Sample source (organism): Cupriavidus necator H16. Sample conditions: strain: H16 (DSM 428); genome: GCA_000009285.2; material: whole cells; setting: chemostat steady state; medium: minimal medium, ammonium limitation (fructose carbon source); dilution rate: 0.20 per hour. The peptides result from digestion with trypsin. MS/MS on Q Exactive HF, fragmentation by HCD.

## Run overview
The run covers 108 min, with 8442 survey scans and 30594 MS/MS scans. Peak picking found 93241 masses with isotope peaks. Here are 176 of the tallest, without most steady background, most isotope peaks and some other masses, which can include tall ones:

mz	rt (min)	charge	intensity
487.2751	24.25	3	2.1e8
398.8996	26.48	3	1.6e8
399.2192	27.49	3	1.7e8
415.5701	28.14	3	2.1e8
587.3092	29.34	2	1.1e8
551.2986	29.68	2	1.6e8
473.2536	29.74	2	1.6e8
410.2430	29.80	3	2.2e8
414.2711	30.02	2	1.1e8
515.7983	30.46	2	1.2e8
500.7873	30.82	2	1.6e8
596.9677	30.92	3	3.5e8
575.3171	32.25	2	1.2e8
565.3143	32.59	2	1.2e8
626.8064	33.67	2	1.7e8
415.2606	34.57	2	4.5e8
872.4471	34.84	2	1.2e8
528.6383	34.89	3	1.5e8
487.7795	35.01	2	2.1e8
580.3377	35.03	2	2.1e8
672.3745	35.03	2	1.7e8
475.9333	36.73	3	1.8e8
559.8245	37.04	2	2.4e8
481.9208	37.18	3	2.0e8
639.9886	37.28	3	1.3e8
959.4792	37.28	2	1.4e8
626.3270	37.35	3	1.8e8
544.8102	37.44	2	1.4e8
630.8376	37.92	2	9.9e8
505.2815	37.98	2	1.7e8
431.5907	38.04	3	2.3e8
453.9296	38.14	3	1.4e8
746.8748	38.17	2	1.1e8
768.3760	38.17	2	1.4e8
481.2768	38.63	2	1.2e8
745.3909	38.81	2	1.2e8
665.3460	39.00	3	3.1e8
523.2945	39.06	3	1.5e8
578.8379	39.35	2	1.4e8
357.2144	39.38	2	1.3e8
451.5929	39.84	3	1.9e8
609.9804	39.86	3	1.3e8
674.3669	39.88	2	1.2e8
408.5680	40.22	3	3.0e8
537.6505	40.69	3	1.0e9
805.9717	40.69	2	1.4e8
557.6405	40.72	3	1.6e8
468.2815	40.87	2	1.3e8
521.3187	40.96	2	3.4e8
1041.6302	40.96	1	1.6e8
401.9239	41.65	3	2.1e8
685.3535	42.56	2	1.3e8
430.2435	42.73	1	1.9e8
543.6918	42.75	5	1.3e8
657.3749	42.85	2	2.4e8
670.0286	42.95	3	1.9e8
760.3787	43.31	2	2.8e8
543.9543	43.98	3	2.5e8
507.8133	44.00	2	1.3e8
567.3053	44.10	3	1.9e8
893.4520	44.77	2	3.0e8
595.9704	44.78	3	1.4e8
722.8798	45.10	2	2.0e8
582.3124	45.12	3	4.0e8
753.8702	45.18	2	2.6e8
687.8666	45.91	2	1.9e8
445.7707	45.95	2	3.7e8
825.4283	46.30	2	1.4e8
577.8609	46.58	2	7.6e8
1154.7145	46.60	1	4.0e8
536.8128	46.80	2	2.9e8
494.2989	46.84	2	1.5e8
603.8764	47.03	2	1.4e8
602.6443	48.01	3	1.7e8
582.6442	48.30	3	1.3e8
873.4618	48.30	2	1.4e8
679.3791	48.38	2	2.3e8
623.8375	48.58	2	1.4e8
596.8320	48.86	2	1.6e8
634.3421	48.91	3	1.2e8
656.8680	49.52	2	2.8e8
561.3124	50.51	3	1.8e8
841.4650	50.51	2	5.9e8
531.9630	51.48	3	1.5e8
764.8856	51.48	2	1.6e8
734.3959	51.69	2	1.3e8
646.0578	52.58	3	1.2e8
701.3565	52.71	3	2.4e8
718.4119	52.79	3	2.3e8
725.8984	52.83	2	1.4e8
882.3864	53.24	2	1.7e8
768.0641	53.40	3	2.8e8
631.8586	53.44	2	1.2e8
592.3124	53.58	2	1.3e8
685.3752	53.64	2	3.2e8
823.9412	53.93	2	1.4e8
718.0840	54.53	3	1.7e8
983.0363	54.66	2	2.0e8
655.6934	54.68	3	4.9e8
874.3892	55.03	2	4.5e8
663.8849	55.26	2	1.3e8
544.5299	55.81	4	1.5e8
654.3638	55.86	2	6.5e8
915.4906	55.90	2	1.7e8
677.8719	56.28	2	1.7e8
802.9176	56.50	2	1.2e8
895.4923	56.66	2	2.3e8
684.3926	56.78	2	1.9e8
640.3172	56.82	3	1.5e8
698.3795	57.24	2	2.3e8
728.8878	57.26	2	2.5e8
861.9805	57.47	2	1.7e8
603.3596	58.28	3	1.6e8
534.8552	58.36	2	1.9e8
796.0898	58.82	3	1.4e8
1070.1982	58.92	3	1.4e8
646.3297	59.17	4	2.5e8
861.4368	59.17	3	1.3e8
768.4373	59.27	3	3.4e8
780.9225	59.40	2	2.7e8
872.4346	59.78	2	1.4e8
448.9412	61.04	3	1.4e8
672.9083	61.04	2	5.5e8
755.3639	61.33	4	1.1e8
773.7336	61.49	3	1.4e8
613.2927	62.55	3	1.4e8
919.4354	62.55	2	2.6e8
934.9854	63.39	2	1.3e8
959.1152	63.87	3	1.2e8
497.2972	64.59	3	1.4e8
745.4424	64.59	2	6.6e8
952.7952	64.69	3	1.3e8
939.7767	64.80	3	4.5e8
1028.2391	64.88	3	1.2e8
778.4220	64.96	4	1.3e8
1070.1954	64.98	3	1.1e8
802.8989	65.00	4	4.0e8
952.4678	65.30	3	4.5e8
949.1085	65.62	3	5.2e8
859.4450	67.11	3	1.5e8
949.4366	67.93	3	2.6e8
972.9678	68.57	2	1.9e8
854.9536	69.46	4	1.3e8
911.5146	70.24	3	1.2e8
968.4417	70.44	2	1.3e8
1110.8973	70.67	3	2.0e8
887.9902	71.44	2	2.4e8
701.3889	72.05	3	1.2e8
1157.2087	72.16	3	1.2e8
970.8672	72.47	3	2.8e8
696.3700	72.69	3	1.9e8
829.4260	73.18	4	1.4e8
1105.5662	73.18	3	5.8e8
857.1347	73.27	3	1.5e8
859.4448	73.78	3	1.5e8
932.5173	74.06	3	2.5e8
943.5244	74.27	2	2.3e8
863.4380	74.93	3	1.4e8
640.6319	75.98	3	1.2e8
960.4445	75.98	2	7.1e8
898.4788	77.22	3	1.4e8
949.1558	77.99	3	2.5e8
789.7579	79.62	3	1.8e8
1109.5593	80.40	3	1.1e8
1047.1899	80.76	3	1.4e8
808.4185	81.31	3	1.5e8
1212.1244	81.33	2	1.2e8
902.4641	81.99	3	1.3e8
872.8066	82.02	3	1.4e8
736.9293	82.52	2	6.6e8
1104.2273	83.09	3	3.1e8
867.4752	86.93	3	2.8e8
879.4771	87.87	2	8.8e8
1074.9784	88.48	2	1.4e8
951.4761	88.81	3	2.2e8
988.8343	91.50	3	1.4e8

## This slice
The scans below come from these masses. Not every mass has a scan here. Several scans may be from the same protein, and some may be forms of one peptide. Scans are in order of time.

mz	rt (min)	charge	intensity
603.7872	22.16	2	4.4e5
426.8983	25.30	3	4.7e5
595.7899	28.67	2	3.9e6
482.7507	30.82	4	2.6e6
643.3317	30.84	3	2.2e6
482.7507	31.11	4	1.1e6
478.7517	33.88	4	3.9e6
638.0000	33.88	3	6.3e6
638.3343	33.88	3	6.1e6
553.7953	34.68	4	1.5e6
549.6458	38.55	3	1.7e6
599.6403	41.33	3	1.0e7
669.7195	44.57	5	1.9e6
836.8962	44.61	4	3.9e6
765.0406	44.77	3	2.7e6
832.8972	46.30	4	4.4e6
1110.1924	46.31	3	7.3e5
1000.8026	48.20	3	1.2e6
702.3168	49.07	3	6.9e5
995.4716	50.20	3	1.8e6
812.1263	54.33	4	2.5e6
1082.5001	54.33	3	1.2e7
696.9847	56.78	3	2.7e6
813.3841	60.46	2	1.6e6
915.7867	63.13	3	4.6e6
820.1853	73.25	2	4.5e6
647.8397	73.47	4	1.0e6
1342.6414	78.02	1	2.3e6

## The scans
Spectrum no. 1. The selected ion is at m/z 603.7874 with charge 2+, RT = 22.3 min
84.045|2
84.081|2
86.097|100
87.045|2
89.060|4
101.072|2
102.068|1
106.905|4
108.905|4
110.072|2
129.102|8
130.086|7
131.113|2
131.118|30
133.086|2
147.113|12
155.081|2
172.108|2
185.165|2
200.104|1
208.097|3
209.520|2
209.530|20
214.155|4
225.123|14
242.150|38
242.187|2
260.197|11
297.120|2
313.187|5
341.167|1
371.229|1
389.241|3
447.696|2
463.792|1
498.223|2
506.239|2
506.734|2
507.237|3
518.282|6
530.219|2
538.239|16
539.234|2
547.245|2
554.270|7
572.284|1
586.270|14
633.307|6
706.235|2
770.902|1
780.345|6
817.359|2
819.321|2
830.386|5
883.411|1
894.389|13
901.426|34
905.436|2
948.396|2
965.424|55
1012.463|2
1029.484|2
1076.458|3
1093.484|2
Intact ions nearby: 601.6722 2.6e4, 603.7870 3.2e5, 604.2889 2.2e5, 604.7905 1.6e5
Rank 1: IQANM[Oxidation]DEELK
Estimated confidence: 0.99
Protein: Phosphomethylpyrimidine synthase (thiC, Q0KF34)
Fragment assignments: imm(L/I) = 86.10 | y8 = 965.42 | b2 = 242.15 | y8-CH4SO = 901.43 | y9-H2O++ = 538.24 | b2-NH3 = 225.12 | y7 = 894.39 | y1 = 147.11 | y2 = 260.20 | y1-H2O = 129.10 | y1-NH3 = 130.09 | y5 = 633.31 | y4 = 518.28 | y6 = 780.35 | y7-CH4SO = 830.39 | b3 = 313.19 | a2 = 214.16 | y3 = 389.24 | y9-NH3 = 1076.46 | y9++ = 547.25 | int(QA-CO) = 172.11 | imm(Q) = 101.07 | y7++ = 447.70 | y9-CH4SO = 1029.48 | y8-NH3 = 948.40 | y2-H2O = 242.19 | imm(K-NH3) = 84.08 | y9 = 1093.48 | imm(E-H2O) = 84.05 | int(QA) = 200.10 | y3-H2O = 371.23

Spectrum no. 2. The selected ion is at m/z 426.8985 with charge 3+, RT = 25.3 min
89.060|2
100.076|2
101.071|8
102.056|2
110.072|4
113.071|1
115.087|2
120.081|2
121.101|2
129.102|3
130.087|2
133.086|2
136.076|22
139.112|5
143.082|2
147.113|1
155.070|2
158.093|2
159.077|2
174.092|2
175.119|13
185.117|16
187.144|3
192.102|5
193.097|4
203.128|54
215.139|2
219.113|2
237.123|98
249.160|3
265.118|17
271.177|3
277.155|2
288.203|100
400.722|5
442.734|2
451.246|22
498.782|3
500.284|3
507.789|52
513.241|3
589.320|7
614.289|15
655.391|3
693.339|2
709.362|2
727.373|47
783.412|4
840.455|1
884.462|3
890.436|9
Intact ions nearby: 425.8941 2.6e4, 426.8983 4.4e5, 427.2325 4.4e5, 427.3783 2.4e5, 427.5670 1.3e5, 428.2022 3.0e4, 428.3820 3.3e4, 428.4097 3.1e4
Rank 1: TYLTGSRPDIR
Estimated confidence: 0.99
Protein: Phosphomethylpyrimidine synthase (thiC, Q0KF34)
Fragment assignments: y2 = 288.20 | a2 = 237.12 | y9++ = 507.79 | y8++ = 451.25 | imm(Y) = 136.08 | b2 = 265.12 | y1 = 175.12 | y10++ = 589.32 | y7++ = 400.72 | y7-NH3 = 783.41 | int(YL-CO) = 249.16 | y4 = 500.28 | y9-H2O++ = 498.78 | int(LT-CO) = 187.14 | y2-NH3 = 271.18 | y8-NH3 = 884.46 | int(LT) = 215.14 | y1-NH3 = 158.09 | y8-NH3++ = 442.73 | int(TG) = 159.08 | int(YL) = 277.16

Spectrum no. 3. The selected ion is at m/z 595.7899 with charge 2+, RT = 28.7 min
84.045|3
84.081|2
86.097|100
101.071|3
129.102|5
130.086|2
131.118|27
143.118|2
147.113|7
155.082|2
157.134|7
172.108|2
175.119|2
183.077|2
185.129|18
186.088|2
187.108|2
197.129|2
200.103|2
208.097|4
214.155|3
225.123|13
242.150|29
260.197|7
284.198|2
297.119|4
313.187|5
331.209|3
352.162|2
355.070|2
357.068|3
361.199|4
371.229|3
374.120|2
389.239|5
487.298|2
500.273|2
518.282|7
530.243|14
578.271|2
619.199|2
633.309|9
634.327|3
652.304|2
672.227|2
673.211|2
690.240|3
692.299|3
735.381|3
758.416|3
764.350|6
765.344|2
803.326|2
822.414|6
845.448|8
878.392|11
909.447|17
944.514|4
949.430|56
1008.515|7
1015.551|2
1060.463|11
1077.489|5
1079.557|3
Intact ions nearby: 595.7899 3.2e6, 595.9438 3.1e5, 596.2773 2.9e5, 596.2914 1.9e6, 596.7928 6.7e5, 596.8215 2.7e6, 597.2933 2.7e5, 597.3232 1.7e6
Compared with scan 1, this peptide measures about 16.00 Da lighter. Recurring here: that scan's b2, b3, y1, y2, y3, y4 and y5. Moved by the same mass: scan 1's y6 to 764.35, y7 to 878.39, y8 to 949.43, y9 to 1077.49.
Rank 1: IQANMDEELK
Estimated confidence: 0.99
Protein: Phosphomethylpyrimidine synthase (thiC, Q0KF34)
Fragment assignments: imm(L/I) = 86.10 | y8 = 949.43 | b2 = 242.15 | y9-H2O++ = 530.24 | b2-NH3 = 225.12 | y9-NH3 = 1060.46 | y7 = 878.39 | y5 = 633.31 | y1 = 147.11 | y2 = 260.20 | y4 = 518.28 | y6 = 764.35 | y1-H2O = 129.10 | b3 = 313.19 | y9 = 1077.49 | y3 = 389.24 | y3-H2O = 371.23 | a2 = 214.16 | imm(E-H2O) = 84.05 | imm(Q) = 101.07 | y1-NH3 = 130.09 | int(QA) = 200.10 | int(DEE) = 374.12 | imm(K-NH3) = 84.08 | int(AN) = 186.09 | y4-H2O = 500.27 | int(QA-CO) = 172.11

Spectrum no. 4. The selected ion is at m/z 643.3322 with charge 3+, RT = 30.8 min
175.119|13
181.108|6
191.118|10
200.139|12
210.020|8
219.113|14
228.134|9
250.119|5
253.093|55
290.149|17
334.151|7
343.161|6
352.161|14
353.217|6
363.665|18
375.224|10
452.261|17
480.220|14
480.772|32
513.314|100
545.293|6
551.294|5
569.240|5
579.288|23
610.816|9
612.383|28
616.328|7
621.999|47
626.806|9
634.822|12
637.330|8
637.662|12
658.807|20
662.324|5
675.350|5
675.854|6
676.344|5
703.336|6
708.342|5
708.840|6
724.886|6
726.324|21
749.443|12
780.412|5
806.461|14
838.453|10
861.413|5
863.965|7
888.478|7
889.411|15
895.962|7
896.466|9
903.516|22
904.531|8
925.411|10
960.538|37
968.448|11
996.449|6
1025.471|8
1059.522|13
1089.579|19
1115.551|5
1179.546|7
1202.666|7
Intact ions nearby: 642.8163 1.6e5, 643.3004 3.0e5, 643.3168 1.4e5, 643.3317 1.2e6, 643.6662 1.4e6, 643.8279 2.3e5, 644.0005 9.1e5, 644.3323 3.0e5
Rank 1: HDVQVM[Oxidation]IEGPGHVPLQR
Estimated confidence: 0.99
Protein: Phosphomethylpyrimidine synthase (thiC, Q0KF34)
Fragment assignments: y4 = 513.31 | b2 = 253.09 | precursor-CH4SO+++ = 622.00 | y9 = 960.54 | y9++ = 480.77 | y5 = 612.38 | b5 = 579.29 | y8 = 903.52 | b6 = 726.32 | b12++ = 658.81 | y10 = 1089.58 | b6++ = 363.67 | y8++ = 452.26 | b5++ = 290.15 | b3 = 352.16 | b4 = 480.22 | y7 = 806.46 | y1 = 175.12 | y6 = 749.44 | precursor-NH3+++ = 637.66 | int(VQ-CO) = 200.14 | b8 = 968.45 | y15++ = 838.45 | y6++ = 375.22 | int(VQ) = 228.13 | y16++ 13C = 896.47 | b9 = 1025.47 | precursor-H2O+++ = 637.33 | y16-CH4SO++ = 863.97 | b3-H2O = 334.15 | y16++ = 895.96 | y11 = 1202.67 | b11 = 1179.55 | b13++ 13C = 708.84 | y10++ = 545.29 | y13++ = 724.89 | int(DVQ) = 343.16 | y12++ 13C = 675.85 | b13++ = 708.34 | a5 = 551.29 | b11-CH4SO = 1115.55 | y12++ = 675.35 | b6-CH4SO = 662.32

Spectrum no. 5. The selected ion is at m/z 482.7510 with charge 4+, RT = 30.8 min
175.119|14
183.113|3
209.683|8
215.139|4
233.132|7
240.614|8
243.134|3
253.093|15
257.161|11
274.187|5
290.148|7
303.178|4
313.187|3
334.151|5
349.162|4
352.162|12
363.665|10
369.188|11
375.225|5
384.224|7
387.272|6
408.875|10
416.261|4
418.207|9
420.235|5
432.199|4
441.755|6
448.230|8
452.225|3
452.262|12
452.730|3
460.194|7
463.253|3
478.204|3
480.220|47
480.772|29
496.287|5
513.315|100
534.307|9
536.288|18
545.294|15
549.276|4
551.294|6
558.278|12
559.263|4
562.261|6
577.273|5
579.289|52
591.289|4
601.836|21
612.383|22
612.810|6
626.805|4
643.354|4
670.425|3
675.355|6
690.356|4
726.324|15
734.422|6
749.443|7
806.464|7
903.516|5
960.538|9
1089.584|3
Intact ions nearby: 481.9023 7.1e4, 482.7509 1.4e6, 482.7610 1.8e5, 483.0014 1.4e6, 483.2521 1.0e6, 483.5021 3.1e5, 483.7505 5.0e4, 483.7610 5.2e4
The same neutral mass as scan 4, in a different charge state and at about the same time. Recurring here: scan 4's y7, y8, y8++, y9, y9++, y10, y10++ and y12++.
Rank 1: HDVQVM[Oxidation]IEGPGHVPLQR
Estimated confidence: 0.99
Protein: Phosphomethylpyrimidine synthase (thiC, Q0KF34)
Fragment assignments: y4 = 513.32 | b5 = 579.29 | b4 = 480.22 | y9++ = 480.77 | y5 = 612.38 | y11++ = 601.84 | y10-H2O++ = 536.29 | b2 = 253.09 | b6 = 726.32 | y10++ = 545.29 | y1 = 175.12 | y8++ = 452.26 | b3 = 352.16 | y4++ = 257.16 | b6++ = 363.67 | y9 = 960.54 | b4++ = 240.61 | b5++ = 290.15 | y7 = 806.46 | y6 = 749.44 | b5-NH3 = 562.26 | y12++ = 675.36 | a5 = 551.29 | y6++ = 375.23 | y4-NH3 = 496.29 | b3-H2O = 334.15 | y8 = 903.52 | y3 = 416.26 | y12-CH4SO++ = 643.35 | y2 = 303.18 | int(GPGH) = 349.16 | int(IE-CO) = 215.14 | int(IE) = 243.13 | y10 = 1089.58 | a4 = 452.23

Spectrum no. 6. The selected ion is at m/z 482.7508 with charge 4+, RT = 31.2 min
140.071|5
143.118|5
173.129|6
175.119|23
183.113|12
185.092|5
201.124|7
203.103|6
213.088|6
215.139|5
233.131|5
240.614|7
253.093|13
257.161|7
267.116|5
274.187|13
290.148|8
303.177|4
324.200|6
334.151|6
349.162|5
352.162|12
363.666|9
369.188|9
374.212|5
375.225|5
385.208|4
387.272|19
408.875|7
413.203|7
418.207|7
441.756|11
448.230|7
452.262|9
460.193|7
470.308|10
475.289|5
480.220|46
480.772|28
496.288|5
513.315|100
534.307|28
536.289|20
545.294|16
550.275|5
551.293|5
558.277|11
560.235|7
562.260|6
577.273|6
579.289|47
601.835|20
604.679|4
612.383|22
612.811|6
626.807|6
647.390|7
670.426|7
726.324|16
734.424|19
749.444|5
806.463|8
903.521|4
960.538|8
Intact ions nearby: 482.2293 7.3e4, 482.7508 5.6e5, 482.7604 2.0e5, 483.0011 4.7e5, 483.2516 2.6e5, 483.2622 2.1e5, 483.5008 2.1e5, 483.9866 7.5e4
Same neutral mass as scan 4, at another charge and at about the same time. Shared peaks include scan 4's y6, y6++, y7, y8, y8++, y9, y9++ and y10++.
Rank 1: HDVQVM[Oxidation]IEGPGHVPLQR
Estimated confidence: 0.99
Protein: Phosphomethylpyrimidine synthase (thiC, Q0KF34)
Fragment assignments: y4 = 513.32 | b5 = 579.29 | b4 = 480.22 | y9++ = 480.77 | y1 = 175.12 | y5 = 612.38 | y11++ = 601.84 | y10-H2O++ = 536.29 | y10++ = 545.29 | b6 = 726.32 | b2 = 253.09 | b3 = 352.16 | y8++ = 452.26 | b6++ = 363.67 | b5++ = 290.15 | y7 = 806.46 | y9 = 960.54 | b4++ = 240.61 | y4++ = 257.16 | b5-NH3 = 562.26 | b3-H2O = 334.15 | y6++ = 375.23 | y4-NH3 = 496.29 | y6 = 749.44 | int(GPGH) = 349.16 | a5 = 551.29 | y8 = 903.52 | y2 = 303.18
Apparently also in the isolation window: ETSLM[Oxidation]IVR, 2+, precursor 482.76. Ions: y2 = 274.19 | y3 = 387.27 | y4 = 534.31 | y5 = 647.39 | y6 = 734.42

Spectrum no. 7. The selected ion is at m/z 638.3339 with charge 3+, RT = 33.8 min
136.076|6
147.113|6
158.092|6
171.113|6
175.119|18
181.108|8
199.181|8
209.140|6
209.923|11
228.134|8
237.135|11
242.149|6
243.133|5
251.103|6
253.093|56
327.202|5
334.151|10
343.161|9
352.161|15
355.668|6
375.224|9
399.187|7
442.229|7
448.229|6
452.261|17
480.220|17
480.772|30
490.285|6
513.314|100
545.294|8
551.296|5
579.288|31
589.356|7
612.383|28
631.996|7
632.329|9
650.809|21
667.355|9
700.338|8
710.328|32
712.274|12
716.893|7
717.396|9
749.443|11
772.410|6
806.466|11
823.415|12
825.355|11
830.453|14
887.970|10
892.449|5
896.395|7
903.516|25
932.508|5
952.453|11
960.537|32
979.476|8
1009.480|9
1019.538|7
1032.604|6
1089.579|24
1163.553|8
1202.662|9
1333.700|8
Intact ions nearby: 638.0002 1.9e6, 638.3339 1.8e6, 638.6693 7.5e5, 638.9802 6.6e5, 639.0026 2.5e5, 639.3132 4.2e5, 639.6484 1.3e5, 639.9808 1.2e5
Rank 1: HDVQVMIEGPGHVPLQR picked at isotope +1
Estimated confidence: 0.99
Protein: Phosphomethylpyrimidine synthase (thiC, Q0KF34)
Fragment assignments: y4 = 513.31 | b2 = 253.09 | y9 = 960.54 | b6 = 710.33 | b5 = 579.29 | y9++ = 480.77 | y5 = 612.38 | y8 = 903.52 | y10 = 1089.58 | b12++ = 650.81 | y1 = 175.12 | y8++ = 452.26 | b4 = 480.22 | b3 = 352.16 | y15++ = 830.45 | b7 = 823.42 | y6 = 749.44 | b8 = 952.45 | int(HV) = 237.14 | y7 = 806.47 | b3-H2O = 334.15 | y16++ = 887.97 | y6++ = 375.22 | y11 = 1202.66 | int(DVQ) = 343.16 | b9 = 1009.48 | precursor-NH3+++ = 632.33 | y12++ = 667.36 | y13++ 13C = 717.40 | int(VQ) = 228.13 | y12 = 1333.70 | b11 = 1163.55 | b13++ = 700.34 | y10++ = 545.29 | precursor-H2O+++ = 632.00 | int(DVQV) = 442.23 | y13++ = 716.89 | y14-NH3++ = 772.41 | int(HV-CO) = 209.14 | b6++ = 355.67 | y1-NH3 = 158.09 | int(LQ) = 242.15 | int(IE) = 243.13 | a5 = 551.30 | int(VQV) = 327.20

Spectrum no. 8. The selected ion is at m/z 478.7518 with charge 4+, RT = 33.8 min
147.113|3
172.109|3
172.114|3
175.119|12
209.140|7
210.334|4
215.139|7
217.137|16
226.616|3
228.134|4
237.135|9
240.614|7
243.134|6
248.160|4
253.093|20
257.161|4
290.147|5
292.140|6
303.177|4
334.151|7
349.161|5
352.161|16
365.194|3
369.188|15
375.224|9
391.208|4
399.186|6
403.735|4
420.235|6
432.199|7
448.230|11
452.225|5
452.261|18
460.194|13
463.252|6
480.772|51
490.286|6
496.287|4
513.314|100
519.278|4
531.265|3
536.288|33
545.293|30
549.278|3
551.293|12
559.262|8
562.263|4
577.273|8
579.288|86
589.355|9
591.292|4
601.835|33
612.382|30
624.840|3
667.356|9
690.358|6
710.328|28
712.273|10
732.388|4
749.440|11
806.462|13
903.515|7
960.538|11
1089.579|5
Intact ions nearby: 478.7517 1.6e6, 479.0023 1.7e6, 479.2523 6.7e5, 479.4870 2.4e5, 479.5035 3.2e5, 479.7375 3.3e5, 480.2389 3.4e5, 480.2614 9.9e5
Relative to scan 6, this peptide measures about 16.00 Da lighter. The peaks in common include that scan's y6++, y7, y8, y8++, y9, y9++, y10++ and y11++. Moved by the same mass: that scan's b6 to 710.33.
Rank 1: HDVQVMIEGPGHVPLQR
Estimated confidence: 0.99
Protein: Phosphomethylpyrimidine synthase (thiC, Q0KF34)
Fragment assignments: y4 = 513.31 | b5 = 579.29 | y9++ = 480.77 | y11++ = 601.84 | y10-H2O++ = 536.29 | y10++ = 545.29 | y5 = 612.38 | b6 = 710.33 | b2 = 253.09 | y8++ = 452.26 | b3 = 352.16 | y7 = 806.46 | a5 = 551.29 | y1 = 175.12 | y6 = 749.44 | y9 = 960.54 | int(HV) = 237.14 | y12++ = 667.36 | y6++ = 375.22 | b3-H2O = 334.15 | int(HV-CO) = 209.14 | int(IE-CO) = 215.14 | y8 = 903.52 | b4++ = 240.61 | int(IE) = 243.13 | int(PGH) = 292.14 | y10 = 1089.58 | int(GPGH) = 349.16 | b5++ = 290.15 | int(VQ) = 228.13 | y4-NH3 = 496.29 | b5-NH3 = 562.26 | int(PGHV) = 391.21 | y7++ = 403.74 | y4++ = 257.16 | y2 = 303.18

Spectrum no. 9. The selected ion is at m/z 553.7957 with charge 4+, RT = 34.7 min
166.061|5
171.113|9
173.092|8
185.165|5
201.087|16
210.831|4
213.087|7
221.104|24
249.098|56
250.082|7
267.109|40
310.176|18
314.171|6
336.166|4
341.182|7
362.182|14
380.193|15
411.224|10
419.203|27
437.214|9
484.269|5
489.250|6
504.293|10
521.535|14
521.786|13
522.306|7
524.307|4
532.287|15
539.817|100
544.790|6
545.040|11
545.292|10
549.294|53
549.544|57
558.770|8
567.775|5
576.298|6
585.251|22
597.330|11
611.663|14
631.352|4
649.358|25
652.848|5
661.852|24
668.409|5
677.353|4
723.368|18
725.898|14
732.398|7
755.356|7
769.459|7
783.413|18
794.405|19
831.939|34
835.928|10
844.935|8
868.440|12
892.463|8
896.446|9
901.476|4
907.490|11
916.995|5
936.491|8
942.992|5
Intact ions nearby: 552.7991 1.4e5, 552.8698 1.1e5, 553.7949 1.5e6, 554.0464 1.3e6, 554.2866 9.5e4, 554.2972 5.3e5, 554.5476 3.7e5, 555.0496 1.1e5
Rank 1: EHLGLPDKEDVREGIITYK
Estimated confidence: 0.99
Protein: Phosphomethylpyrimidine synthase (thiC, Q0KF34)
Fragment assignments: y9++ = 539.82 | precursor-NH3++++ = 549.54 | b2-H2O = 249.10 | precursor-H2O++++ = 549.29 | b2 = 267.11 | y14++ = 831.94 | b4-H2O = 419.20 | y17+++ = 649.36 | y11++ = 661.85 | int(PDKED) = 585.25 | y13++ = 783.41 | y2 = 310.18 | b3 = 380.19 | b5-H2O = 532.29 | y16+++ = 611.66 | y12++ = 725.90 | b3-H2O = 362.18 | y18++++ = 521.54 | y18++++ 13C = 521.79 | y10++ = 597.33 | y3 = 411.22 | b15-H2O++ = 835.93 | int(LG) = 171.11 | b4 = 437.21 | b10-H2O++ = 558.77 | b16-H2O++ = 892.46 | b15++ = 844.94 | int(PD) = 213.09 | int(PDK) = 341.18 | y12+++ = 484.27 | b17-H2O++ = 942.99 | b10++ = 567.78 | y11-H2O++ = 652.85 | y16++ = 917.00 | y4 = 524.31 | b16++ = 901.48

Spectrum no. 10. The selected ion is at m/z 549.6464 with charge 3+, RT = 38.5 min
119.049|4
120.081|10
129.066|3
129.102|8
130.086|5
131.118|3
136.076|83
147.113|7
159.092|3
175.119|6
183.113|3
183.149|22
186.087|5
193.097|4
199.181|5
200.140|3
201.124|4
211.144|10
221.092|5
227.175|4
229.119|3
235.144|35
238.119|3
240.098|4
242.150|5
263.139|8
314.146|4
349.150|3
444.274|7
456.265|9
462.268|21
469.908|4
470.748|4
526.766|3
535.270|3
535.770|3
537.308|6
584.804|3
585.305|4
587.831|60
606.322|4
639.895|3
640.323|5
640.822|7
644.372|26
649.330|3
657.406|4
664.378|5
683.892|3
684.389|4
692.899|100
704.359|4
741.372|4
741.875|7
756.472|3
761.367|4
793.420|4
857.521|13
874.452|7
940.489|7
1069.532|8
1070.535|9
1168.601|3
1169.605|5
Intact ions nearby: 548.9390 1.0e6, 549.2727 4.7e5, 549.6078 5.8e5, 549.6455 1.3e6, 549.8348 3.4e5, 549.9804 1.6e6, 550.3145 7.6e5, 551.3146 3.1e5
Rank 1: YVPLTADRVTGIVSR
Estimated confidence: 0.90
Protein: Phosphomethylpyrimidine synthase (thiC, Q0KF34)
Fragment assignments: y13++ = 692.90 | imm(Y) = 136.08 | y11++ = 587.83 | a2 = 235.14 | y12++ = 644.37 | int(PL-CO) = 183.15 | y13+++ = 462.27 | int(PL) = 211.14 | b2 = 263.14 | y8++ = 444.27 | y10++ = 537.31 | y1 = 175.12 | int(VT) = 201.12 | b13-H2O++ = 684.39 | int(VT-H2O) = 183.11 | y13-H2O++ = 683.89

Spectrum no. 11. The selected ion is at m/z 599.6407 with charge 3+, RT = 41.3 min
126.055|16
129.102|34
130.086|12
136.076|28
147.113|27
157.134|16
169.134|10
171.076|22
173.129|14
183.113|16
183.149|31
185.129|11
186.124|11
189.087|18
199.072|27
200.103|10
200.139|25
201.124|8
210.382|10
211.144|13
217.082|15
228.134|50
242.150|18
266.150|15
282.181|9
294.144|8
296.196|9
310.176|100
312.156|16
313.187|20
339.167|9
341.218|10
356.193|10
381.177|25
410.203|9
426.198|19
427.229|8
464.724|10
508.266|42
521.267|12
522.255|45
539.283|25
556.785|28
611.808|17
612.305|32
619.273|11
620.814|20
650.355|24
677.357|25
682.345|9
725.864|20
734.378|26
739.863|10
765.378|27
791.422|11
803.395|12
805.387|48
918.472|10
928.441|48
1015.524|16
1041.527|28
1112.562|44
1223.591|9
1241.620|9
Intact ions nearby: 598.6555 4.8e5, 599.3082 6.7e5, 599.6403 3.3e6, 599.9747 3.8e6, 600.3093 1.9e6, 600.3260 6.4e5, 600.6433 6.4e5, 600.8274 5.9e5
Rank 1: ESLNLQALYDKPDYK
Estimated confidence: 0.99
Protein: Phosphomethylpyrimidine synthase (thiC, Q0KF34)
Fragment assignments: y2 = 310.18 | int(LN) = 228.13 | y7 = 928.44 | y4 = 522.26 | y9 = 1112.56 | y1-H2O = 129.10 | y10-NH3++ = 612.31 | imm(Y) = 136.08 | y9++ = 556.79 | y8 = 1041.53 | y6 = 765.38 | y1 = 147.11 | b2-H2O = 199.07 | y12++ = 734.38 | y11++ = 677.36 | int(LN-CO) = 200.14 | b5-H2O = 539.28 | y5 = 650.36 | y10++ = 620.81 | y12-NH3++ = 725.86 | int(LQA) = 313.19 | b4-H2O = 426.20 | int(LQ) = 242.15 | a2 = 189.09 | y10-H2O++ = 611.81 | int(AL-CO) = 157.13 | b3-H2O = 312.16 | int(SL-H2O) = 183.11 | b2 = 217.08 | int(SL-CO) = 173.13 | y8++ = 521.27 | y1-NH3 = 130.09 | int(AL) = 185.13 | int(NLQ) = 356.19 | y7++ = 464.72 | int(LNL) = 341.22 | int(QA) = 200.10 | y10-NH3 = 1223.59 | int(NLQA) = 427.23 | int(SL) = 201.12

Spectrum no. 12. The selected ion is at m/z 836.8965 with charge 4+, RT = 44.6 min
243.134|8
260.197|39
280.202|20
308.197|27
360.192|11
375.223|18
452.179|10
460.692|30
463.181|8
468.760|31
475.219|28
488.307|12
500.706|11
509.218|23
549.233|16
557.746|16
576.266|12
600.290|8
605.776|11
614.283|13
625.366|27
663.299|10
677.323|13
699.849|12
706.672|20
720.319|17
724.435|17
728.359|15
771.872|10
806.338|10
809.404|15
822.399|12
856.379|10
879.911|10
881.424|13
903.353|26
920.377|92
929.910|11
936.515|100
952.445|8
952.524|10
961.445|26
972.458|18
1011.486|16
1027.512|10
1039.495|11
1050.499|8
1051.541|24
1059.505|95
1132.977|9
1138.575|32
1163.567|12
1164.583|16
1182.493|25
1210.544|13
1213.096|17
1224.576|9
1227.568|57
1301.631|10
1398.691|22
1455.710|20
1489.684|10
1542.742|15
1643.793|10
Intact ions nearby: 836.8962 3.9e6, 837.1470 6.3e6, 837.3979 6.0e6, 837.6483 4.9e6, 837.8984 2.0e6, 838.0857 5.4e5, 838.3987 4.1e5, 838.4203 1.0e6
Rank 1: TDKGEM[Oxidation]QNPPIPVYDTSGPYSDPDVHIDLK
Estimated confidence: 0.99
Protein: Phosphomethylpyrimidine synthase (thiC, Q0KF34)
Fragment assignments: y8 = 936.52 | y19++ = 1059.51 | b8 = 920.38 | b11 = 1227.57 | y2 = 260.20 | y10 = 1138.58 | y8++ = 468.76 | b8++ = 460.69 | int(PVYD) = 475.22 | int(PPI) = 308.20 | y5 = 625.37 | y17++ = 961.45 | b8-NH3 = 903.35 | y9 = 1051.54 | b9++ = 509.22 | y12 = 1398.69 | y19+++ = 706.67 | y13 = 1455.71 | y3 = 375.22 | y22++ = 1213.10 | y6 = 724.44 | b10-NH3++ = 549.23 | b10++ = 557.75 | y21++ = 1164.58 | y14 = 1542.74 | y13++ = 728.36 | b11-NH3 = 1210.54 | int(PDVHID) = 677.32 | b11++ = 614.28 | y12++ = 699.85 | b11-CH4SO = 1163.57 | y4 = 488.31 | y15++ = 822.40 | int(PVYDT) = 576.27 | int(PVY) = 360.19 | b11-NH3++ = 605.78 | b9-NH3++ = 500.71 | b8-NH3++ = 452.18 | b8-CH4SO = 856.38 | y15 = 1643.79 | int(PVYDTS) = 663.30 | y11 = 1301.63 | b7 = 806.34 | y16++ = 879.91 | y14++ = 771.87 | y17-H2O++ = 952.45 | y19-H2O++ = 1050.50 | int(PYSD) = 463.18

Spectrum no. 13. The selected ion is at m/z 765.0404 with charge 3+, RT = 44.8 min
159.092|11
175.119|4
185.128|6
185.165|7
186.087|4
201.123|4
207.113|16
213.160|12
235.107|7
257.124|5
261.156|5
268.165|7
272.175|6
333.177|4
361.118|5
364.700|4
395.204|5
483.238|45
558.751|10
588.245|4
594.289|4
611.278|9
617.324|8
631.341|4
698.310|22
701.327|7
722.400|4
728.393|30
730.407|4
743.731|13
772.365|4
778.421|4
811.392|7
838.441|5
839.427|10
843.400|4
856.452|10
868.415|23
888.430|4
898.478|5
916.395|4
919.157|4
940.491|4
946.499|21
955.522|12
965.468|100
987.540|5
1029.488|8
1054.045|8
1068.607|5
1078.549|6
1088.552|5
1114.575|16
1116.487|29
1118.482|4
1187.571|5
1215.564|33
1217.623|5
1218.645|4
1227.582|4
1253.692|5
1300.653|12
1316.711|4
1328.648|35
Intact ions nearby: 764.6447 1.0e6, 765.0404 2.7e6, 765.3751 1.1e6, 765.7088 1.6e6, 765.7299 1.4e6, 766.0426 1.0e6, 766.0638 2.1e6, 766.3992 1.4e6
Rank 1: WIEERGDTEVLPGLSSEYGR
Estimated confidence: 0.90
Protein: Phosphomethylpyrimidine synthase (thiC, Q0KF34)
Fragment assignments: y9 = 965.47 | y9++ = 483.24 | b11 = 1328.65 | b10 = 1215.56 | b9 = 1116.49 | y8 = 868.42 | y6 = 698.31 | a11 = 1300.65 | imm(W) = 159.09 | b9++ = 558.75 | y5 = 611.28 | int(LPG) = 268.17 | y7 = 811.39 | y10 = 1078.55 | a2 = 272.18 | y3 = 395.20 | a10 = 1187.57 | int(LS) = 201.12 | y1 = 175.12
Apparently also in the isolation window: LVVTESGILGQADVK, 2+, precursor 764.93. Ions: b2 = 213.16 | y6 = 617.32 | y7 = 730.41 | y10 = 987.54 | y13 = 1316.71

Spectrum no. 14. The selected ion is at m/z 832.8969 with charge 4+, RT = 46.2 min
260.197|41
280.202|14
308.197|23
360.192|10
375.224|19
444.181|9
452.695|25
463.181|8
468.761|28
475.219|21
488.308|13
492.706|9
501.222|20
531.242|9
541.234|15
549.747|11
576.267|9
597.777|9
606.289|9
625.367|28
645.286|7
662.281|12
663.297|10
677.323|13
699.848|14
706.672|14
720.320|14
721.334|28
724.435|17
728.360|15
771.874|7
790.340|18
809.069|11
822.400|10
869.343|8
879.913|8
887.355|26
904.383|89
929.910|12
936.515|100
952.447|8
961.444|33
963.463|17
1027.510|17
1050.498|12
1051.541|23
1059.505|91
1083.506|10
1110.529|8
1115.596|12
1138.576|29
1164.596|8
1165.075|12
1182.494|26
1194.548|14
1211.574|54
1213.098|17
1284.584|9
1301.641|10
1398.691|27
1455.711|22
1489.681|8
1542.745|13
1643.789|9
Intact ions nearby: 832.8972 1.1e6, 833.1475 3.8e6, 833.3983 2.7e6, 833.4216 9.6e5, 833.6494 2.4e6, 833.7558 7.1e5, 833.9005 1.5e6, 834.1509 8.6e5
Compared with scan 12, this peptide measures about 16.00 Da lighter. The peaks in common include scan 12's y14++, y15, y15++, y16++, y17++, y19++, y19+++ and y22++. Shifted by that mass, divided by the ion's charge: that scan's b7 to 790.34, b8 to 904.38, b8++ to 452.70, b9++ to 501.22, b10++ to 549.75.
Rank 1: TDKGEMQNPPIPVYDTSGPYSDPDVHIDLK
Estimated confidence: 0.99
Protein: Phosphomethylpyrimidine synthase (thiC, Q0KF34)
Fragment assignments: y8 = 936.52 | y19++ = 1059.51 | b8 = 904.38 | b11 = 1211.57 | y2 = 260.20 | y17++ = 961.44 | y10 = 1138.58 | y5 = 625.37 | y8++ = 468.76 | y12 = 1398.69 | b8-NH3 = 887.36 | b8++ = 452.70 | int(PPI) = 308.20 | y9 = 1051.54 | y13 = 1455.71 | int(PVYD) = 475.22 | b9++ = 501.22 | y3 = 375.22 | b7 = 790.34 | y6 = 724.44 | y22++ = 1213.10 | y13++ = 728.36 | b10-NH3++ = 541.23 | y19+++ = 706.67 | b11-NH3 = 1194.55 | y12++ = 699.85 | int(PDVHID) = 677.32 | y14 = 1542.75 | y4 = 488.31 | b6 = 662.28 | y19-H2O++ = 1050.50 | b10++ = 549.75 | y22+++ = 809.07 | y15++ = 822.40 | int(PVYDTS) = 663.30 | int(PVY) = 360.19 | y11 = 1301.64 | int(PVYDT) = 576.27 | b5 = 531.24 | b11-NH3++ = 597.78 | y15 = 1643.79 | b9-NH3++ = 492.71 | b11++ = 606.29 | b8-NH3++ = 444.18 | y16++ = 879.91 | y17-H2O++ = 952.45 | int(PYSD) = 463.18 | y14++ = 771.87

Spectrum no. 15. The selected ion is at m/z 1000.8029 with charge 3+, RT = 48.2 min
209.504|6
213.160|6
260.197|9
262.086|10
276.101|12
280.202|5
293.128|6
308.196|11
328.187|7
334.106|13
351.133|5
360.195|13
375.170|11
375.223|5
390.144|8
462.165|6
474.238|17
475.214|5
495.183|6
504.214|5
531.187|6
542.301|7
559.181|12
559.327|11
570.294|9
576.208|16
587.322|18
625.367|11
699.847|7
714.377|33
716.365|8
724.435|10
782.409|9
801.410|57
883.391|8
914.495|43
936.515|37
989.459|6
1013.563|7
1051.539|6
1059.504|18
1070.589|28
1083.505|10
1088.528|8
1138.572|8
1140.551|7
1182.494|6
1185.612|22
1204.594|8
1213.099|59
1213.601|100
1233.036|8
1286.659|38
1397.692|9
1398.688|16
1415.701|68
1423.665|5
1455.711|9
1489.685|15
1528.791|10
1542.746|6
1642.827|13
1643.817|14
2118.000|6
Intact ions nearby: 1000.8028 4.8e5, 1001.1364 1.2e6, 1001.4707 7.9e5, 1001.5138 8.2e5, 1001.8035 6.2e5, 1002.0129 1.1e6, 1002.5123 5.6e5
Relative to scan 12, the neutral mass is about 344.17 Da lighter. Recurring here: that scan's y9, y10, y12, y12++, y13, y14, y19++ and y22++. Moved by the same mass: scan 12's b7 to 462.17 (b4 here), b8 to 576.21 (b5 here), b11 to 883.39 (b8 here).
Rank 1: GEM[Oxidation]QNPPIPVYDTSGPYSDPDVHIDLK
Estimated confidence: 0.99
Protein: Phosphomethylpyrimidine synthase (thiC, Q0KF34)
Fragment assignments: y22++ 13C = 1213.60 | y22++ = 1213.10 | y8 = 936.52 | y19++ = 1059.50 | b5 = 576.21 | y12 = 1398.69 | b3 = 334.11 | b5-NH3 = 559.18 | y5 = 625.37 | int(PPI) = 308.20 | y6 = 724.44 | y13 = 1455.71 | y2 = 260.20 | y10 = 1138.57 | int(M[Oxidation]QN) = 390.14 | b8 = 883.39 | y22-NH3++ = 1204.59 | y12++ = 699.85 | y19 = 2118.00 | b4 = 462.17 | y9 = 1051.54 | y14 = 1542.75 | y3 = 375.22
Apparently also in the isolation window: LVM[Oxidation]NIETDGVISPEEAIR, 2+, precursor 1001.51. Ions: b2 = 213.16 | b3 = 360.20 | b4 = 474.24 | b5 = 587.32 | y6 = 714.38 | b6 = 716.37 | y7 = 801.41 | y8 = 914.50 | b9 = 989.46 | y9 = 1013.56 | y10 = 1070.59 | b10 = 1088.53 | y11 = 1185.61 | y12 = 1286.66 | y13 = 1415.70 | y14 = 1528.79 | y15 = 1642.83

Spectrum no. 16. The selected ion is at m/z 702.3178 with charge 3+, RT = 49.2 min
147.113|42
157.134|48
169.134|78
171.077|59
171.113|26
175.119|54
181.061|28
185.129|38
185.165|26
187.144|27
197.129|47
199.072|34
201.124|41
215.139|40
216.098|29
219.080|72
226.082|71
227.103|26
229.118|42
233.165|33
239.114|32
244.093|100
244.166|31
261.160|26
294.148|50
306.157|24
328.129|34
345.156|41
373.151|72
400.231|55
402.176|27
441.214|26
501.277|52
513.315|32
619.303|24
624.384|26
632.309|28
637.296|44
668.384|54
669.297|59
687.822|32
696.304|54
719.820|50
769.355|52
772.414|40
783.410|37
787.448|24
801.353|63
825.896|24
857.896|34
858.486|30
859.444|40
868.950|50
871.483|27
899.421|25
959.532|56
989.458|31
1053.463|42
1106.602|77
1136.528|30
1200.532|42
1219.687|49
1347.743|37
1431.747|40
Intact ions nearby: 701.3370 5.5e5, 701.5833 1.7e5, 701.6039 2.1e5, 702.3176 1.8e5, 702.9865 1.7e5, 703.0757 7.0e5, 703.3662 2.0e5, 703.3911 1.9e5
Rank 1: ENFLYTHFDEIC[Carbamidomethyl]EIM[Oxidation]K
Estimated confidence: 0.99
Protein: Phosphomethylpyrimidine synthase (thiC, Q0KF34)
Fragment assignments: b2 = 244.09 | b3-H2O = 373.15 | b2-H2O = 226.08 | y12++ = 801.35 | y10++ = 669.30 | y5 = 696.30 | y12-CH4SO++ = 769.36 | y2 = 294.15 | y11++ = 719.82 | y10-CH4SO++ = 637.30 | y1 = 147.11 | y9 = 1200.53 | y8 = 1053.46 | y13++ = 857.90 | y11-CH4SO++ = 687.82 | y8-CH4SO = 989.46 | y9-CH4SO = 1136.53 | a2 = 216.10 | y5-CH4SO = 632.31 | int(YTH) = 402.18 | y13-CH4SO++ = 825.90

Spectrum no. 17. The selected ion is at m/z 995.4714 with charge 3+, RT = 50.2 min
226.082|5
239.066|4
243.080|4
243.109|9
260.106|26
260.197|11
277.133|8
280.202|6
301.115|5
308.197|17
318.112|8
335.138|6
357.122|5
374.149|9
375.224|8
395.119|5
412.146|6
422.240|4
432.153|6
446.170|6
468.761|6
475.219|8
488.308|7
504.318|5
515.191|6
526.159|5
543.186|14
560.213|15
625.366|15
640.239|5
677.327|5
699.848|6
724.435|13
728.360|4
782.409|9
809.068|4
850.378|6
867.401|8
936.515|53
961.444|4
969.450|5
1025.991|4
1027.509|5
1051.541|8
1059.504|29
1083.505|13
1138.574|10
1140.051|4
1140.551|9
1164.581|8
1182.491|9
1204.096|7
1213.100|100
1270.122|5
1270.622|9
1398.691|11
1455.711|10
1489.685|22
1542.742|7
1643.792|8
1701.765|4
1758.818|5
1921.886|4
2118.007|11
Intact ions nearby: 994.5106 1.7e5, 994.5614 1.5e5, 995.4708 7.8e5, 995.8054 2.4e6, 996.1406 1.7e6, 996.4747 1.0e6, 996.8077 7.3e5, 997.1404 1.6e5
Relative to scan 15, this peptide measures about 15.99 Da lighter. Recurring here: that scan's y10, y12, y12++, y13, y14, y19, y19++ and y22++. Moved by the same mass: scan 15's b3 to 318.11, b4 to 446.17, b5 to 560.21, b8 to 867.40.
Rank 1: GEMQNPPIPVYDTSGPYSDPDVHIDLK
Estimated confidence: 0.99
Protein: Phosphomethylpyrimidine synthase (thiC, Q0KF34)
Fragment assignments: y22++ = 1213.10 | y8 = 936.52 | y19++ = 1059.50 | int(MQ) = 260.11 | int(PPI) = 308.20 | b5 = 560.21 | y5 = 625.37 | b5-NH3 = 543.19 | y6 = 724.44 | y19 = 2118.01 | y12 = 1398.69 | y2 = 260.20 | y10 = 1138.57 | y13 = 1455.71 | int(QN) = 243.11 | int(MQN) = 374.15 | y23++ 13C = 1270.62 | b8 = 867.40 | b3 = 318.11 | y3 = 375.22 | int(PVYD) = 475.22 | y9 = 1051.54 | y21++ = 1164.58 | y15 = 1643.79 | y22-H2O++ = 1204.10 | y14 = 1542.74 | y4 = 488.31 | y8++ = 468.76 | b4 = 446.17 | y12++ = 699.85 | b8-NH3 = 850.38 | int(PPIPV) = 504.32 | int(PDVHID) = 677.33 | b6-NH3 = 640.24 | y23++ = 1270.12 | y16 = 1758.82 | int(NPPI) = 422.24 | y13++ = 728.36 | y17 = 1921.89 | y17++ = 961.44

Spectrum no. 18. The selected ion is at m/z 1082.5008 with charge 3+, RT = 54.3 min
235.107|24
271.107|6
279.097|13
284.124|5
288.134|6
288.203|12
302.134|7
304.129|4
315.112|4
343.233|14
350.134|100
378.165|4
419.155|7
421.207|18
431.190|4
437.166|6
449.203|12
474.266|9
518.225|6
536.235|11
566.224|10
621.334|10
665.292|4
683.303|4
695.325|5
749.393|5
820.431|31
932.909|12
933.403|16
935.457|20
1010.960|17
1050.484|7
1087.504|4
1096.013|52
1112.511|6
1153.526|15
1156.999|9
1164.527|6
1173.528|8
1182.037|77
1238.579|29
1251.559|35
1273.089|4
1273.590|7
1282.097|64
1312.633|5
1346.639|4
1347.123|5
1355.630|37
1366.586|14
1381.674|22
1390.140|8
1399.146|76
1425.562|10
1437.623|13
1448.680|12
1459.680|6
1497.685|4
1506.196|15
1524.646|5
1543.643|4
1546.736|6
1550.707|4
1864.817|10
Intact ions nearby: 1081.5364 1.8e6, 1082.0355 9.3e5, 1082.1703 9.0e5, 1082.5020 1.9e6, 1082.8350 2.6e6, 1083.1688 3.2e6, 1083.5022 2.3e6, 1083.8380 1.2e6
Rank 1: AYDVSFSLGDGLRPGC[Carbamidomethyl]IADSNDDAQFGELR
Estimated confidence: 0.99
Protein: Phosphomethylpyrimidine synthase (thiC, Q0KF34)
Fragment assignments: b3 = 350.13 | y22++ = 1182.04 | y26++ = 1399.15 | y24++ = 1282.10 | y20++ = 1096.01 | y25++ = 1355.63 | y11 = 1251.56 | y7 = 820.43 | y23++ = 1238.58 | b2 = 235.11 | b13 = 1381.67 | y8 = 935.46 | a4 = 421.21 | y18++ = 1010.96 | y17++ 13C = 933.40 | y21++ = 1153.53 | y28++ = 1506.20 | y12 = 1366.59 | y13 = 1437.62 | int(YD) = 279.10 | y17++ = 932.91 | y2 = 288.20 | y27++ = 1448.68 | b4 = 449.20 | b5 = 536.24 | y17 = 1864.82 | y5 = 621.33 | y4 = 474.27 | y22-NH3++ = 1173.53 | y26-H2O++ = 1390.14 | y24-NH3++ = 1273.59 | int(DVS) = 302.13 | y9 = 1050.48 | b5-H2O = 518.23 | y10 = 1164.53 | y25-NH3++ = 1347.12 | y6 = 749.39 | int(DVS-H2O) = 284.12 | b6-H2O = 665.29 | y24-H2O++ = 1273.09 | b6 = 683.30 | y20-NH3++ = 1087.50 | int(PGC[Carbamidomethyl]) = 315.11 | y28-NH3++ = 1497.69 | int(YDV) = 378.17 | b4-H2O = 431.19 | y14 = 1550.71

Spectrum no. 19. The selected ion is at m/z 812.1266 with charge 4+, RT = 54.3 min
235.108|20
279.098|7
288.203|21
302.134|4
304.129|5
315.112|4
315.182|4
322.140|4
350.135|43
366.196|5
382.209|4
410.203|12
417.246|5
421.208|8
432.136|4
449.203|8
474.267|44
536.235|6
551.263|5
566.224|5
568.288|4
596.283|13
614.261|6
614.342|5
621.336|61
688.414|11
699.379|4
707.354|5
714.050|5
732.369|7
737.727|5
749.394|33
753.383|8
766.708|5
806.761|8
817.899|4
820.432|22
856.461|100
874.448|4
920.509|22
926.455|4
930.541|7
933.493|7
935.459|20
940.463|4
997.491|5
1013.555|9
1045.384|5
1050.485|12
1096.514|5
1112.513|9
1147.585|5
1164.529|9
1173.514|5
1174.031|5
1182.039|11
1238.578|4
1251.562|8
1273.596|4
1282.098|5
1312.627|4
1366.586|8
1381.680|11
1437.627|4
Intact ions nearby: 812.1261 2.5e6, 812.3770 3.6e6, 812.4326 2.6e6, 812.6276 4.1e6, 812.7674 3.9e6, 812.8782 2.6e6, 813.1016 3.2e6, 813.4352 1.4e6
Same neutral mass as scan 18, in a different charge state and at about the same time. The peaks in common include scan 18's y9, y10, y11, y12, y13, y22++, y23++ and y24++.
Rank 1: AYDVSFSLGDGLRPGC[Carbamidomethyl]IADSNDDAQFGELR
Estimated confidence: 0.99
Protein: Phosphomethylpyrimidine synthase (thiC, Q0KF34)
Fragment assignments: y5 = 621.34 | y4 = 474.27 | b3 = 350.14 | y6 = 749.39 | y7 = 820.43 | y2 = 288.20 | y8 = 935.46 | b2 = 235.11 | y9 = 1050.49 | b13 = 1381.68 | y22++ = 1182.04 | y10 = 1164.53 | a4 = 421.21 | y12 = 1366.59 | b4 = 449.20 | y11 = 1251.56 | int(YD) = 279.10 | y6-NH3 = 732.37 | int(PGC[Carbamidomethyl]IAD) = 614.26 | b5 = 536.24 | y3 = 417.25 | y6-H2O++ = 366.20 | y24++ = 1282.10 | int(DVS) = 302.13 | a3 = 322.14 | int(DSND) = 432.14 | b18++ = 940.46 | y23++ = 1238.58 | y13 = 1437.63 | int(PGC[Carbamidomethyl]) = 315.11

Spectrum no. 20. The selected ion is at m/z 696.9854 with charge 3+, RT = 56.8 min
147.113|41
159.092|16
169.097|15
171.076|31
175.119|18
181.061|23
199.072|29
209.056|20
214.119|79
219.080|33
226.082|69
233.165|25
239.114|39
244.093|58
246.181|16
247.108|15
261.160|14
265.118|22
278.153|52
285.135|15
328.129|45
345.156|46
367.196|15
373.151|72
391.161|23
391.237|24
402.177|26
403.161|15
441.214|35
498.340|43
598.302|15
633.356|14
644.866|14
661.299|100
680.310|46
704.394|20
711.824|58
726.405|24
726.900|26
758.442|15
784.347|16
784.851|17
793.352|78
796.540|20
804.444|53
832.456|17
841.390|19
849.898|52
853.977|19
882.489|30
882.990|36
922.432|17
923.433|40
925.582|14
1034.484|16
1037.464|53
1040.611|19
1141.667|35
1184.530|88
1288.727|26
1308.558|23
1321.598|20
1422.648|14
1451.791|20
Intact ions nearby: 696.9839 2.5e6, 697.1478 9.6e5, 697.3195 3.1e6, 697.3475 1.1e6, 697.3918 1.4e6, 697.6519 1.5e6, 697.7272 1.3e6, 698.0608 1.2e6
Relative to scan 16, the neutral mass is about 16.00 Da lighter. The peaks in common include scan 16's b2 and y1. Shifted by that mass, divided by the ion's charge: scan 16's y2 to 278.15, y5 to 680.31, y8 to 1037.46, y9 to 1184.53, y10++ to 661.30.
Rank 1: ENFLYTHFDEIC[Carbamidomethyl]EIMK
Estimated confidence: 0.99
Protein: Phosphomethylpyrimidine synthase (thiC, Q0KF34)
Fragment assignments: y10++ = 661.30 | y9 = 1184.53 | y12++ = 793.35 | b3-H2O = 373.15 | b2-H2O = 226.08 | b2 = 244.09 | y11++ = 711.82 | y8 = 1037.46 | y13++ = 849.90 | y2 = 278.15 | y5 = 680.31 | y1 = 147.11 | y14++ = 923.43 | int(TH) = 239.11 | int(YTH) = 402.18 | int(FL-CO) = 233.17 | y3 = 391.24 | b3 = 391.16 | int(YT) = 265.12 | y10 = 1321.60 | y13-NH3++ = 841.39 | y7 = 922.43 | y12-H2O++ 13C = 784.85 | y12-H2O++ = 784.35 | int(HF) = 285.14 | int(YT-H2O) = 247.11 | int(EIC[Carbamidomethyl]) = 403.16 | int(FL) = 261.16 | y11 = 1422.65
Apparently also in the isolation window: VNLGVGVYFTDEGKIPLLR, 3+, precursor 697.39. Ions: y1 = 175.12 | b2 = 214.12 | y4 = 498.34 | y7 = 796.54 | y8 = 925.58 | y9 = 1040.61 | y11 = 1288.73 | y12 = 1451.79

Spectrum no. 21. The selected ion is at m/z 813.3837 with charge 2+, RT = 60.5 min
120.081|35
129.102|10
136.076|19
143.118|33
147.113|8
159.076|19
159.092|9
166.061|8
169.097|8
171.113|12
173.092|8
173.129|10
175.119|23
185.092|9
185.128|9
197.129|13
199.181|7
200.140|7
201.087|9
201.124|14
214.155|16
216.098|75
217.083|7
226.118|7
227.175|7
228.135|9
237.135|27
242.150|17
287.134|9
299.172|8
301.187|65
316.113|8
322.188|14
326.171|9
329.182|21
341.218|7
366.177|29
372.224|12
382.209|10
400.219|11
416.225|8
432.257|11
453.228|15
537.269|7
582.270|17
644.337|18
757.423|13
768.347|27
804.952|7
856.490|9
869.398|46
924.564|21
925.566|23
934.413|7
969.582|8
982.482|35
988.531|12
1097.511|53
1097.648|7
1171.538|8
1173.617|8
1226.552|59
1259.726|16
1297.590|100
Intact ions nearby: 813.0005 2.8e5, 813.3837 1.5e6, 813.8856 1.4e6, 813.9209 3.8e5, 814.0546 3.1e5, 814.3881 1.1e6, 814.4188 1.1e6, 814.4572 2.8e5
Rank 1: TGGIAEDLTWEMFR
Estimated confidence: 0.99
Protein: Phosphomethylpyrimidine synthase (thiC, Q0KF34)
Fragment assignments: y10 = 1297.59 | b3 = 216.10 | a4 = 301.19 | y9 = 1226.55 | y8 = 1097.51 | y6 = 869.40 | imm(F) = 120.08 | y7 = 982.48 | int(GI-CO) = 143.12 | y5 = 768.35 | y1 = 175.12 | b4 = 329.18 | b2 = 159.08 | y4 = 582.27 | int(GIA) = 242.15 | y3 = 453.23 | y2 = 322.19 | int(GI) = 171.11 | a5 = 372.22 | b5 = 400.22 | b5-H2O = 382.21 | imm(W) = 159.09 | int(AE) = 201.09 | int(GGI) = 228.14 | int(IA) = 185.13 | int(GGIA) = 299.17 | int(AE-CO) = 173.09 | int(AED) = 316.11

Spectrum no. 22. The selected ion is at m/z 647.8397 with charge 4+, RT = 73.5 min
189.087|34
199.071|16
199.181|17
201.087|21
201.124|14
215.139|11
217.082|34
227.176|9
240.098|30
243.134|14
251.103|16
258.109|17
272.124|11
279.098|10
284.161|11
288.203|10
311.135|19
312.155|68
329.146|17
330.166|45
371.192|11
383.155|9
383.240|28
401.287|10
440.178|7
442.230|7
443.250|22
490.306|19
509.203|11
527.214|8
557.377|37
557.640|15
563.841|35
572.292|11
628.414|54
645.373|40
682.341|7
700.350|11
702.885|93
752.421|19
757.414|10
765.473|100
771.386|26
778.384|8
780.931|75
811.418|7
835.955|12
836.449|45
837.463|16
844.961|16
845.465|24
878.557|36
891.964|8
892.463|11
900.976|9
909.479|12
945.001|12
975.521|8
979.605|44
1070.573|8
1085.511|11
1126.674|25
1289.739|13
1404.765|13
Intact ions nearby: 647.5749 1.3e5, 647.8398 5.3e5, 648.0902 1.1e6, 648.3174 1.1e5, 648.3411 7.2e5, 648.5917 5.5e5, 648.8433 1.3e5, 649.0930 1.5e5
Rank 1: DTLIEQAEQGVDYFTIHAGVLLR
Estimated confidence: 0.99
Protein: Phosphomethylpyrimidine synthase (thiC, Q0KF34)
Fragment assignments: y7 = 765.47 | y12++ = 702.89 | y14++ = 780.93 | b3-H2O = 312.16 | y6 = 628.41 | b3 = 330.17 | y15-NH3++ = 836.45 | y9 = 979.61 | y11++ = 645.37 | y5 = 557.38 | y8 = 878.56 | y10++ = 563.84 | a2 = 189.09 | b2 = 217.08 | int(EQ-H2O) = 240.10 | y7++ = 383.24 | b7 = 771.39 | y10 = 1126.67 | y15++ 13C = 845.47 | b4 = 443.25 | int(AE) = 201.09 | int(EQA-H2O) = 311.14 | y13++ = 752.42 | y9++ = 490.31 | int(EQ) = 258.11 | int(LI-CO) = 199.18 | int(EQA) = 329.15 | int(DY-CO) = 251.10 | y15++ = 844.96 | b2-H2O = 199.07 | int(IE) = 243.13 | y12 = 1404.77 | y11 = 1289.74 | y16++ = 909.48 | y15-H2O++ = 835.96 | y17++ = 945.00 | b10 = 1085.51 | b6 = 700.35 | int(TL) = 215.14 | int(IEQ) = 371.19 | b5 = 572.29 | int(GVD) = 272.12 | int(DY) = 279.10 | y3 = 401.29 | y2 = 288.20 | int(LI) = 227.18 | y16-NH3++ = 900.98 | int(DYFT) = 527.21 | b6-H2O = 682.34 | int(IEQA) = 442.23

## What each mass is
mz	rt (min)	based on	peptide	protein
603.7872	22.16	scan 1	IQANM[Oxidation]DEELK	thiC
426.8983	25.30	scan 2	TYLTGSRPDIR	thiC
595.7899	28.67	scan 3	IQANMDEELK	thiC
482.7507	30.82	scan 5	HDVQVM[Oxidation]IEGPGHVPLQR	thiC
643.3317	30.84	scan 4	HDVQVM[Oxidation]IEGPGHVPLQR	thiC
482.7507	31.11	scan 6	HDVQVM[Oxidation]IEGPGHVPLQR	thiC
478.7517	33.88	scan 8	HDVQVMIEGPGHVPLQR	thiC
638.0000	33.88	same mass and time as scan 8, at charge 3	HDVQVMIEGPGHVPLQR	thiC
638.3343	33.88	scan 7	HDVQVMIEGPGHVPLQR picked at isotope +1	thiC
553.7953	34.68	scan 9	EHLGLPDKEDVREGIITYK	thiC
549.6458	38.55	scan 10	YVPLTADRVTGIVSR	thiC
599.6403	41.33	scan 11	ESLNLQALYDKPDYK	thiC
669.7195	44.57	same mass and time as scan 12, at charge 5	TDKGEM[Oxidation]QNPPIPVYDTSGPYSDPDVHIDLK	thiC
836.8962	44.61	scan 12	TDKGEM[Oxidation]QNPPIPVYDTSGPYSDPDVHIDLK	thiC
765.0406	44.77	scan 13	WIEERGDTEVLPGLSSEYGR	thiC
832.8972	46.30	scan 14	TDKGEMQNPPIPVYDTSGPYSDPDVHIDLK	thiC
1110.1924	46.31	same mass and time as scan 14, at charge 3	TDKGEMQNPPIPVYDTSGPYSDPDVHIDLK	thiC
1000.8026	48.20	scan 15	GEM[Oxidation]QNPPIPVYDTSGPYSDPDVHIDLK	thiC
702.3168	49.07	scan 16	ENFLYTHFDEIC[Carbamidomethyl]EIM[Oxidation]K	thiC
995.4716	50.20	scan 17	GEMQNPPIPVYDTSGPYSDPDVHIDLK	thiC
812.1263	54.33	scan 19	AYDVSFSLGDGLRPGC[Carbamidomethyl]IADSNDDAQFGELR	thiC
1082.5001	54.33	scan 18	AYDVSFSLGDGLRPGC[Carbamidomethyl]IADSNDDAQFGELR	thiC
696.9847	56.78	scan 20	ENFLYTHFDEIC[Carbamidomethyl]EIMK	thiC
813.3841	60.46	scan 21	TGGIAEDLTWEMFR	thiC
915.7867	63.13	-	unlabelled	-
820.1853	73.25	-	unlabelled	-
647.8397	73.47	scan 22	DTLIEQAEQGVDYFTIHAGVLLR	thiC
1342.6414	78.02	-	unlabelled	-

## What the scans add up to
- Scans 1, 2, 3, 4, 5, 6, 7, 8, 9, 10, 11, 12, 13, 14, 15, 16, 17, 18, 19, 20, 21 and 22: 13 peptides of Phosphomethylpyrimidine synthase (thiC, Q0KF34). These scans cover residues 29-39, 52-81, 91-110, 160-174, 301-352, 367-412, 424-450 and 498-516 of its 626 residues.